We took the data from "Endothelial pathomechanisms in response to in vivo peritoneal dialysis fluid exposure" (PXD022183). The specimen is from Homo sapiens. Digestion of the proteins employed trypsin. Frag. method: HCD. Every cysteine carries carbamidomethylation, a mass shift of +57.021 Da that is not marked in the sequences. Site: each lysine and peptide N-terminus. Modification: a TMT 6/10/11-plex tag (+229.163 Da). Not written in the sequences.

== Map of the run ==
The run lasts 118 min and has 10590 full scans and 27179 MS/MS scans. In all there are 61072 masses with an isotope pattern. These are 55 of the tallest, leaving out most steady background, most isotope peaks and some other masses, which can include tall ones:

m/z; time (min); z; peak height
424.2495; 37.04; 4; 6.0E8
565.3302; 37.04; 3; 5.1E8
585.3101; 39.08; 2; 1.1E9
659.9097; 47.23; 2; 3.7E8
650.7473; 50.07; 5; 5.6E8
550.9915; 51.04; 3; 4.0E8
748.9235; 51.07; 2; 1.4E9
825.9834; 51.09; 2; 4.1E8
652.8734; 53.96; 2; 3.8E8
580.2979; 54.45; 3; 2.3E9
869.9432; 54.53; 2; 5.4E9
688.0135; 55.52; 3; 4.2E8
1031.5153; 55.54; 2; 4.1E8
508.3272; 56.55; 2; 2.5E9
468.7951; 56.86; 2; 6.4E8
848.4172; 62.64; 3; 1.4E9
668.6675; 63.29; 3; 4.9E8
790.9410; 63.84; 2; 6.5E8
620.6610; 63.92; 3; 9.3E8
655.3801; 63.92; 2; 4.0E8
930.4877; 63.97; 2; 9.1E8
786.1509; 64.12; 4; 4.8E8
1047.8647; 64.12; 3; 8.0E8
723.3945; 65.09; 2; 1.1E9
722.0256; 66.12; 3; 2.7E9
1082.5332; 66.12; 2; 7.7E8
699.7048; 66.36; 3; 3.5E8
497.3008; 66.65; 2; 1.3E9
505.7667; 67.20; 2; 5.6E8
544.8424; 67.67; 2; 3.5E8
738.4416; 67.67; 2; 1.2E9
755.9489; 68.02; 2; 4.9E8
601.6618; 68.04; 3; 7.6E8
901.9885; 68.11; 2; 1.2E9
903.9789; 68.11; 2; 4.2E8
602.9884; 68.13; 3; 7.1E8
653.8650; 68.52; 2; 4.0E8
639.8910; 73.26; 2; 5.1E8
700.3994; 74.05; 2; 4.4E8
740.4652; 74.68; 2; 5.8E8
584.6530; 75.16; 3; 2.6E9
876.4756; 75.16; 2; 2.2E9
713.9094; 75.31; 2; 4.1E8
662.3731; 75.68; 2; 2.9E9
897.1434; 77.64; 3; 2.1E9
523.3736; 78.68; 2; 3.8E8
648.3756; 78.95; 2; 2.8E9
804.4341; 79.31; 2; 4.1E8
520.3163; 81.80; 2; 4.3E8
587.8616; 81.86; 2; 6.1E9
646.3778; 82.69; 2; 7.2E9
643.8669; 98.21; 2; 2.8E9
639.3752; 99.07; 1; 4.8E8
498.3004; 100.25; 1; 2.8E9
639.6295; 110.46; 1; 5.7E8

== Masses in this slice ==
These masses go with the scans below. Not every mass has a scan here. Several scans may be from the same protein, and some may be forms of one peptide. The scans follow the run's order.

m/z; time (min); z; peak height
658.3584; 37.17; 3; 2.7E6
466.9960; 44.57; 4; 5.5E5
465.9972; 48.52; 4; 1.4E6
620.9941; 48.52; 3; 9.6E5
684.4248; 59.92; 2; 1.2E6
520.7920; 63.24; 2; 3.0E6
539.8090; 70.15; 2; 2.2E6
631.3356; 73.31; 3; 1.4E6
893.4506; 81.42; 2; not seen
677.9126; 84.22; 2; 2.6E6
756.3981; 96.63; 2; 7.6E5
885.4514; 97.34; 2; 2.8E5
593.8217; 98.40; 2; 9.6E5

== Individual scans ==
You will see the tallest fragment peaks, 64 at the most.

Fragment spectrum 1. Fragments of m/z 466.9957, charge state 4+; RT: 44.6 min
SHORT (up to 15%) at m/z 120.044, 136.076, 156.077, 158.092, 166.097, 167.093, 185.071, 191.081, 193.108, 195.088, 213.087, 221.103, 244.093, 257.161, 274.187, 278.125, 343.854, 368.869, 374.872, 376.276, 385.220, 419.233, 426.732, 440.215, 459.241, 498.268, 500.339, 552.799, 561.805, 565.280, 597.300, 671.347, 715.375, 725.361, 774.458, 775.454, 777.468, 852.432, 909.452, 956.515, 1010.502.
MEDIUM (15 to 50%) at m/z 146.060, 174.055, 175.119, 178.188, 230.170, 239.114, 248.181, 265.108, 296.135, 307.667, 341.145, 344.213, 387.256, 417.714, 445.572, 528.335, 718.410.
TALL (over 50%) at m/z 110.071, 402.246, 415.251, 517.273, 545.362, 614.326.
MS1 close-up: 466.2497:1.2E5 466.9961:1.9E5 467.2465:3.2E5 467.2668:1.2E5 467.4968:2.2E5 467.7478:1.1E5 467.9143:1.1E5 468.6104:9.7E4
ID: NALW(kyn)HTGHTPDQVR
Estimated probability: 90%
Source protein: Thrombospondin-3 (THBS3, P49746)
Annotation:
* 110.071 = imm H
* 158.092 = y1-NH3
* 167.093 = int(GH-CO)
* 175.119 = y1
* 195.088 = int(GH)
* 213.087 = int(PD)
* 221.103 = int(HT-H2O)
* 230.170 = cleaved tag
* 239.114 = int(HT)
* 244.093 = int(DQ)
* 257.161 = y2-NH3
* 274.187 = y2
* 278.125 = int(HTG-H2O)
* 296.135 = int(HTG)
* 307.667 = y5++
* 341.145 = int(PDQ)
* 344.213 = b1
* 385.220 = y3-NH3
* 387.256 = a2
* 402.246 = y3
* 415.251 = b2
* 417.714 = y7-H2O++
* 419.233 = b5-H2O++
* 440.215 = int(PDQV)
* 498.268 = b7-H2O++
* 500.339 = a3
* 517.273 = y4
* 528.335 = b3
* 565.280 = y10-H2O++
* 597.300 = y5-NH3
* 614.326 = y5
* 715.375 = y6
* 718.410 = b4
* 852.432 = y7
* 909.452 = y8
* 956.515 = b6
* 1010.502 = y9

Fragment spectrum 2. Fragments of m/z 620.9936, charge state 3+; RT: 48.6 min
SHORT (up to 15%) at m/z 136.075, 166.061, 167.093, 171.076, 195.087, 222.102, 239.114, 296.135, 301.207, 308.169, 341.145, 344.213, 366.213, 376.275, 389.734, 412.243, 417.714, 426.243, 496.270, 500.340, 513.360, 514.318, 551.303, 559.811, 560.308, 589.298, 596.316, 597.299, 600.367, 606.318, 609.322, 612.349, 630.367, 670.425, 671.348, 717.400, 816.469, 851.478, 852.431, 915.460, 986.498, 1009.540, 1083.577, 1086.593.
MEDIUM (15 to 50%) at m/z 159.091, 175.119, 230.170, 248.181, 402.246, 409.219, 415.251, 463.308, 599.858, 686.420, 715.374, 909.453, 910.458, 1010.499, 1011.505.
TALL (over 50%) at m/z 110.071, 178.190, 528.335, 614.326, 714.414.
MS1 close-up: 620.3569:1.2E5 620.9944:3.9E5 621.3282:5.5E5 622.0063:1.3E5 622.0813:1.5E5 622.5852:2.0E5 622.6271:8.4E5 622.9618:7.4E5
Against scan 1, this peptide measures about 3.99 Da lighter. Shared peaks include that scan's b3, y1, y3, y5, y6, y7, y8 and y9. Moved by the same mass: scan 1's b4 to 714.414.
ID: NALWHTGHTPDQVR
Estimated probability: 99%
Source protein: Thrombospondin-3 (THBS3, P49746)
Annotation:
* 110.071 = imm H
* 159.091 = imm W
* 167.093 = int(GH-CO)
* 175.119 = y1
* 195.087 = int(GH)
* 230.170 = cleaved tag
* 239.114 = int(HT)
* 296.135 = int(HTG)
* 341.145 = int(PDQ)
* 344.213 = b1
* 402.246 = y3
* 415.251 = b2
* 417.714 = y7-H2O++
* 426.243 = b5++
* 496.270 = b7-H2O++
* 500.340 = a3
* 528.335 = b3
* 596.316 = y5-H2O
* 597.299 = y5-NH3
* 614.326 = y5
* 686.420 = a4
* 714.414 = b4
* 715.374 = y6
* 851.478 = b5
* 852.431 = y7
* 909.453 = y8
* 1009.540 = b7
* 1010.499 = y9
* 1011.505 = y9 13C

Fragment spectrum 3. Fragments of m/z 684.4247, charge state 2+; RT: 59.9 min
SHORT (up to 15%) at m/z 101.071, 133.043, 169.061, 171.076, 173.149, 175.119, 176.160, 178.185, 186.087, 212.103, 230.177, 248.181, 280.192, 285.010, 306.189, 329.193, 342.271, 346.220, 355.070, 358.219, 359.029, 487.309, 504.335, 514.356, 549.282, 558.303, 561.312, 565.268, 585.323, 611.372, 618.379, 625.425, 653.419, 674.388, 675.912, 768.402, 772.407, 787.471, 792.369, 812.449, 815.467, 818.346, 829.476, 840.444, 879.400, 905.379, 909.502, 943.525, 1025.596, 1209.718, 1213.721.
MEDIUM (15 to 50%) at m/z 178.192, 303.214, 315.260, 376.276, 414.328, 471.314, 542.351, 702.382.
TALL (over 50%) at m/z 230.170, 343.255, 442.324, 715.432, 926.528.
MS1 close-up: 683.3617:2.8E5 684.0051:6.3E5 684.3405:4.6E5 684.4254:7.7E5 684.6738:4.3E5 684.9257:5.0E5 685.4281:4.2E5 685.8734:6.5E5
ID: LVPNPNQK
Estimated probability: 99%
Source protein: Thrombospondin-3 (THBS3, P49746)
Annotation:
* 101.071 = imm Q
* 212.103 = int(PN)
* 230.170 = cleaved tag
* 315.260 = a1
* 343.255 = b1
* 358.219 = y4++
* 376.276 = y1
* 414.328 = a2
* 442.324 = b2
* 487.309 = y2-NH3
* 504.335 = y2
* 618.379 = y3
* 625.425 = a4
* 653.419 = b4
* 675.912 = parent-NH3++
* 715.432 = y4
* 812.449 = y5-NH3
* 829.476 = y5
* 909.502 = y6-NH3
* 926.528 = y6
* 1025.596 = y7

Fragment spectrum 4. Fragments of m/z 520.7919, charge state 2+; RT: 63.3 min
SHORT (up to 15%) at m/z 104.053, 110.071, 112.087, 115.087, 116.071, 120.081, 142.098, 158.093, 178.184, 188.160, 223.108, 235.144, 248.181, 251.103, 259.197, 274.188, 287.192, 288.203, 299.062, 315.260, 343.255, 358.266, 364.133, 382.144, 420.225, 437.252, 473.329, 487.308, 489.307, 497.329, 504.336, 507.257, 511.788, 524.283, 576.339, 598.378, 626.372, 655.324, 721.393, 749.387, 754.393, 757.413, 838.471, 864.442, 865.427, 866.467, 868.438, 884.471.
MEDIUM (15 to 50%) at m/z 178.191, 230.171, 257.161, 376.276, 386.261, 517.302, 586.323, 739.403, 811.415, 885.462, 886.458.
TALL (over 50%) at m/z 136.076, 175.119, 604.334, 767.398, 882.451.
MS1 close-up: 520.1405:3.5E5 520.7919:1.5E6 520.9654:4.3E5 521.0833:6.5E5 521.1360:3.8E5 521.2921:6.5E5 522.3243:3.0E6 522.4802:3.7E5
ID: GVMSYVR
Estimated probability: 99%
Source protein: Interferon regulatory factor 3 (IRF3, Q14653)
Annotation:
* 104.053 = imm M
* 112.087 = imm R-NH3
* 136.076 = imm Y
* 158.093 = y1-NH3
* 175.119 = y1
* 223.108 = int(SY-CO)
* 230.171 = cleaved tag
* 251.103 = int(SY)
* 257.161 = y2-NH3
* 259.197 = a1
* 274.188 = y2
* 287.192 = b1
* 358.266 = a2
* 364.133 = int(MSY-H2O)
* 382.144 = int(MSY)
* 386.261 = b2
* 420.225 = y3-NH3
* 437.252 = y3
* 489.307 = a3
* 507.257 = y4-NH3
* 511.788 = parent-H2O++
* 517.302 = b3
* 524.283 = y4
* 576.339 = a4
* 586.323 = b4-H2O
* 604.334 = b4
* 655.324 = y5
* 739.403 = a5
* 749.387 = b5-H2O
* 754.393 = y6
* 767.398 = b5
* 838.471 = a6
* 866.467 = b6

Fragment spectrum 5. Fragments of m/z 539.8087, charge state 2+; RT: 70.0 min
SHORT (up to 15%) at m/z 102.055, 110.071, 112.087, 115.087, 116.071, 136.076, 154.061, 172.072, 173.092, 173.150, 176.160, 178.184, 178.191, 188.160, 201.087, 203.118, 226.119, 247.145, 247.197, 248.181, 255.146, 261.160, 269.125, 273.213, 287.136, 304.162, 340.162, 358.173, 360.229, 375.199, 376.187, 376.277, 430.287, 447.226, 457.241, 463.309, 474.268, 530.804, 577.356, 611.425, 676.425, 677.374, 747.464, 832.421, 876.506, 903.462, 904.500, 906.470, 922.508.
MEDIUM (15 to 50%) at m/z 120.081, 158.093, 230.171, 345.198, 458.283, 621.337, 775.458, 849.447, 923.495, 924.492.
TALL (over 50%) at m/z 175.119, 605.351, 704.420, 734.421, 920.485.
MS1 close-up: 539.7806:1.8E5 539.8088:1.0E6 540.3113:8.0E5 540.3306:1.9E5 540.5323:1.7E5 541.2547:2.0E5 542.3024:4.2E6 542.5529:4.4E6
ID: DLFVAER
Estimated probability: 99%
Source protein: Rho guanine nucleotide exchange factor 12 (ARHGEF12, Q9NZN5)
Annotation:
* 102.055 = imm E
* 112.087 = imm R-NH3
* 120.081 = imm F
* 158.093 = y1-NH3
* 173.092 = int(AE-CO)
* 175.119 = y1
* 201.087 = int(AE)
* 230.171 = cleaved tag
* 247.145 = int(FV)
* 261.160 = int(LF)
* 287.136 = y2-NH3
* 304.162 = y2
* 345.198 = b1
* 358.173 = y3-NH3
* 360.229 = int(LFV)
* 375.199 = y3
* 430.287 = a2
* 447.226 = int(FVAE)
* 457.241 = y4-NH3
* 458.283 = b2
* 474.268 = y4
* 530.804 = parent-H2O++
* 577.356 = a3
* 605.351 = b3
* 621.337 = y5
* 676.425 = a4
* 704.420 = b4
* 734.421 = y6
* 747.464 = a5
* 775.458 = b5
* 876.506 = a6
* 904.500 = b6

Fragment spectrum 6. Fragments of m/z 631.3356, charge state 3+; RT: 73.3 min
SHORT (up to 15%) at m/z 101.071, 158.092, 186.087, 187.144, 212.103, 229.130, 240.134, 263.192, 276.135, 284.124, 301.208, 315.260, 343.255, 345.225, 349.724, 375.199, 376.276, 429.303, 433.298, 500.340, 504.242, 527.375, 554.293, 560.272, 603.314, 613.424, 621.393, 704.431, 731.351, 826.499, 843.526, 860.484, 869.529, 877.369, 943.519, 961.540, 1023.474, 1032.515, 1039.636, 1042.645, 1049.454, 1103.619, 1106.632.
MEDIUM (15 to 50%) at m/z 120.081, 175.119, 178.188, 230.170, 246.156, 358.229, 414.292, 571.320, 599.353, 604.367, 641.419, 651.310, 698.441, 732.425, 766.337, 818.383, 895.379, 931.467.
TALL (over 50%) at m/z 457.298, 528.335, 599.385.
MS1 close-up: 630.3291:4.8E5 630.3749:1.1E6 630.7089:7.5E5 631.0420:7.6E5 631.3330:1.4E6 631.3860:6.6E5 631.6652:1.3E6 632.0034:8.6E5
ID: QVFQQTISCPEGLR
Estimated probability: 99%
Source protein: Interferon regulatory factor 3 (IRF3, Q14653)
Annotation:
* 101.071 = imm Q
* 120.081 = imm F
* 158.092 = y1-NH3
* 175.119 = y1
* 230.170 = cleaved tag
* 284.124 = int(PEG)
* 345.225 = y3
* 358.229 = b1
* 429.303 = a2
* 457.298 = b2
* 554.293 = y5-NH3
* 571.320 = y5
* 604.367 = b3
* 704.431 = a4
* 731.351 = y6
* 732.425 = b4
* 818.383 = y7
* 860.484 = b5
* 931.467 = y8
* 943.519 = b6-H2O
* 961.540 = b6
* 1032.515 = y9

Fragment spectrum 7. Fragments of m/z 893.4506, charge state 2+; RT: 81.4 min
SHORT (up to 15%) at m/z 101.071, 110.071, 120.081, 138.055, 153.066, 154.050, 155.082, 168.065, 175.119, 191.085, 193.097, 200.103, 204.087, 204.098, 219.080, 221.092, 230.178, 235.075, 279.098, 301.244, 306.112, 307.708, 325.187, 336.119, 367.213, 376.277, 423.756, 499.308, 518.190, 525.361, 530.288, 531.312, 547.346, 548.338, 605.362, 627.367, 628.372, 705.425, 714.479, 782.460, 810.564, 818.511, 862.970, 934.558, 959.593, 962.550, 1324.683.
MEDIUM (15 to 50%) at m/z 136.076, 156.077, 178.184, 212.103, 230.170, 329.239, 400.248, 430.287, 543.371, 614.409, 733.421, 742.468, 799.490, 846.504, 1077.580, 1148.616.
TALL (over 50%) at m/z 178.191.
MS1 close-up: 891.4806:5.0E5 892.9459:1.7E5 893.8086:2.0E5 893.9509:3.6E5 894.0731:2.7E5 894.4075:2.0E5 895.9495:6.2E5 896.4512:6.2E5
ID: VTIAQGYDALSSM(ox)AN
Estimated probability: 99%
Source protein: NAD(P) transhydrogenase, mitochondrial (NNT, Q13423)
Annotation:
* 101.071 = imm Q
* 136.076 = imm Y
* 204.098 = y2
* 230.170 = cleaved tag
* 301.244 = a1
* 306.112 = int(SM(ox)A)
* 329.239 = b1
* 336.119 = int(GYD)
* 430.287 = b2
* 525.361 = b3-H2O
* 543.371 = b3
* 614.409 = b4
* 742.468 = b5
* 782.460 = b6-NH3
* 799.490 = b6
* 934.558 = a7
* 962.550 = b7
* 1077.580 = b8
* 1148.616 = b9

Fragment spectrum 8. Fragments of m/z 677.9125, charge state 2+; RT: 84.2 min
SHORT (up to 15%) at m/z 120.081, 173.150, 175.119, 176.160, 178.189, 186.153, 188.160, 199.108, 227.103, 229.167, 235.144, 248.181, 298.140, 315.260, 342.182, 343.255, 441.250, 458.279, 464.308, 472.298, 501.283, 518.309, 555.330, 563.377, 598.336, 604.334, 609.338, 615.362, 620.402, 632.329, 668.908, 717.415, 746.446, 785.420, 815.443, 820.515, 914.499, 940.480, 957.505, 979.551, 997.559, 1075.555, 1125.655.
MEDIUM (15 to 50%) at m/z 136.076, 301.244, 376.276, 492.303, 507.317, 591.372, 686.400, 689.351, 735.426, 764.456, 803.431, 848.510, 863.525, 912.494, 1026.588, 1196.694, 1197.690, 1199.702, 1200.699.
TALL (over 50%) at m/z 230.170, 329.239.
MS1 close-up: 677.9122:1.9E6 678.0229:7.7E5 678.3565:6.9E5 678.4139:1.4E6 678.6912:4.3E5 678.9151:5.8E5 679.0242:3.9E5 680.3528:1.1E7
ID: VYVSGLMK
Estimated probability: 99%
Source protein: Adipocyte plasma membrane-associated protein (APMAP, Q9HDC9)
Annotation:
* 136.076 = imm Y
* 230.170 = cleaved tag
* 301.244 = a1
* 329.239 = b1
* 376.276 = y1
* 464.308 = a2
* 492.303 = b2
* 507.317 = y2
* 563.377 = a3
* 591.372 = b3
* 620.402 = y3
* 668.908 = parent-H2O++
* 717.415 = b5-H2O
* 735.426 = b5
* 746.446 = y5-H2O
* 764.456 = y5
* 820.515 = a6
* 848.510 = b6
* 863.525 = y6
* 979.551 = b7
* 1026.588 = y7

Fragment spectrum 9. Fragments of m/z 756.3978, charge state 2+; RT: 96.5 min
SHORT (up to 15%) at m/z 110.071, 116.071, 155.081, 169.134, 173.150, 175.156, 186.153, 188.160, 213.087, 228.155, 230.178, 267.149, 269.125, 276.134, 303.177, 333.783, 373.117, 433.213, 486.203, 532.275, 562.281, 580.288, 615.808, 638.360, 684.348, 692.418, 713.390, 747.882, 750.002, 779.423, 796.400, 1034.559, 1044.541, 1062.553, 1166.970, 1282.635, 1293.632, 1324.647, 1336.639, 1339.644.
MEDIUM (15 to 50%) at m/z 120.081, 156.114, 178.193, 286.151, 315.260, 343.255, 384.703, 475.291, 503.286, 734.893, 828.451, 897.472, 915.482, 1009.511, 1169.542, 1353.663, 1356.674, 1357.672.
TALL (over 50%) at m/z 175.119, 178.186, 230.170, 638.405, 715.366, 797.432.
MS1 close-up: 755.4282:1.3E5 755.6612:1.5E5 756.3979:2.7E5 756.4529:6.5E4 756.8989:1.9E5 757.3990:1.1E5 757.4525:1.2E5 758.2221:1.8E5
ID: LCPDISFFQR
Estimated probability: 99%
Source protein: TBC1 domain family member 13 (TBC1D13, Q9NVG8)
Annotation:
* 120.081 = imm F
* 175.119 = y1
* 213.087 = int(PD)
* 230.170 = cleaved tag
* 276.134 = int(FQ)
* 286.151 = y2-NH3
* 303.177 = y2
* 315.260 = a1
* 343.255 = b1
* 373.117 = int(CPD)
* 475.291 = a2
* 486.203 = int(CPDI)
* 503.286 = b2
* 580.288 = y4-NH3
* 684.348 = y5
* 715.366 = b4
* 747.882 = parent-NH3++
* 779.423 = y6-H2O
* 797.432 = y6
* 828.451 = b5
* 897.472 = b6-H2O
* 915.482 = b6
* 1009.511 = y8
* 1034.559 = a7
* 1044.541 = b7-H2O
* 1062.553 = b7
* 1169.542 = y9

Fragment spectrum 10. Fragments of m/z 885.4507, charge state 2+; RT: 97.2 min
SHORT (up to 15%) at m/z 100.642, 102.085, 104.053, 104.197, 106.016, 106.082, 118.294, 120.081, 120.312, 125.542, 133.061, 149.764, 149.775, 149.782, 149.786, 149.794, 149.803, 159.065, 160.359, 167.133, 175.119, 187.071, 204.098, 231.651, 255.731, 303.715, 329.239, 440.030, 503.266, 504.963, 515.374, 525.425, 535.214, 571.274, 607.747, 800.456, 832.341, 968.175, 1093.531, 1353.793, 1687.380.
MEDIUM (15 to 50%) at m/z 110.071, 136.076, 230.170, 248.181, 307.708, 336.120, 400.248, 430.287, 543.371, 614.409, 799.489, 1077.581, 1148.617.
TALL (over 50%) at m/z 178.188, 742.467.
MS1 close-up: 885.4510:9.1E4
Relative to scan 7, this peptide measures about 16.00 Da lighter. The peaks in common include scan 7's b2, b3, b4, b5, b6, b8, b9 and y2.
ID: VTIAQGYDALSSMAN
Estimated probability: 99%
Source protein: NAD(P) transhydrogenase, mitochondrial (NNT, Q13423)
Annotation:
* 104.053 = imm M
* 133.061 = y1
* 136.076 = imm Y
* 187.071 = y2-NH3
* 204.098 = y2
* 230.170 = cleaved tag
* 329.239 = b1
* 336.120 = int(GYD)
* 430.287 = b2
* 515.374 = a3
* 543.371 = b3
* 614.409 = b4
* 742.467 = b5
* 799.489 = b6
* 1077.581 = b8
* 1148.617 = b9

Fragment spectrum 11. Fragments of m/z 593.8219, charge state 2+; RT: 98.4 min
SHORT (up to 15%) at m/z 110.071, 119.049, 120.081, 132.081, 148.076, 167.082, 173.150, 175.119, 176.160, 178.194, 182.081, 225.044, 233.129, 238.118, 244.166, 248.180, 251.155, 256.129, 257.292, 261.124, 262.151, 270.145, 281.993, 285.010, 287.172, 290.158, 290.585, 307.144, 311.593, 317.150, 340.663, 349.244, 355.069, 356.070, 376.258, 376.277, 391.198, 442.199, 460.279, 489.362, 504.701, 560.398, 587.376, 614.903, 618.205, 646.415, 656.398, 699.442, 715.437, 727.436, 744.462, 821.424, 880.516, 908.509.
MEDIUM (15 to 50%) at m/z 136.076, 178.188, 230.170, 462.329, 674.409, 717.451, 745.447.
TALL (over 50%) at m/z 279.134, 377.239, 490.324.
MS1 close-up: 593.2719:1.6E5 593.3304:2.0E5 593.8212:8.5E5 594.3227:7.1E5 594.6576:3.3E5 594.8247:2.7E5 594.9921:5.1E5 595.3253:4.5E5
ID: FIPSAYPY
Estimated probability: 99%
Source protein: Dolichyl-diphosphooligosaccharide--protein glycosyltransferase 48 kDa subunit (DDOST, P39656)
Annotation:
* 120.081 = imm F
* 136.076 = imm Y
* 182.081 = y1
* 230.170 = cleaved tag
* 238.118 = int(PSA-H2O)
* 256.129 = int(PSA)
* 261.124 = y2-H2O
* 279.134 = y2
* 349.244 = a1
* 377.239 = b1
* 442.199 = y3
* 462.329 = a2
* 490.324 = b2
* 587.376 = b3
* 646.415 = a4
* 656.398 = b4-H2O
* 674.409 = b4
* 717.451 = a5
* 727.436 = b5-H2O
* 745.447 = b5
* 880.516 = a6
* 908.509 = b6

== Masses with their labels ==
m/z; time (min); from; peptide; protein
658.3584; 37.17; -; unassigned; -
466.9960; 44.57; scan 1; NALW(kyn)HTGHTPDQVR; THBS3
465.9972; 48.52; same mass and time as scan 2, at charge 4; NALWHTGHTPDQVR; THBS3
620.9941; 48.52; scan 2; NALWHTGHTPDQVR; THBS3
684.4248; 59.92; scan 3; LVPNPNQK; THBS3
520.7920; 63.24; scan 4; GVMSYVR; IRF3
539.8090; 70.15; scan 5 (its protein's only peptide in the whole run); DLFVAER; ARHGEF12 (rests on one peptide)
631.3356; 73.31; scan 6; QVFQQTISCPEGLR; IRF3
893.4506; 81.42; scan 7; VTIAQGYDALSSM(ox)AN; NNT
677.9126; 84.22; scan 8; VYVSGLMK; APMAP
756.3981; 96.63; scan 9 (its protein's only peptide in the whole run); LCPDISFFQR; TBC1D13 (rests on one peptide)
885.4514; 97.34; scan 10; VTIAQGYDALSSMAN; NNT
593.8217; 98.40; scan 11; FIPSAYPY; DDOST

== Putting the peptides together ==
- Scans 1, 2 and 3: 2 peptides of Thrombospondin-3 (THBS3, P49746). These scans cover residues 681-688 and 847-860 of its 956 residues.
- Scans 4 and 6: 2 peptides of Interferon regulatory factor 3 (IRF3, Q14653). These scans cover residues 214-227 and 256-262 of its 427 residues.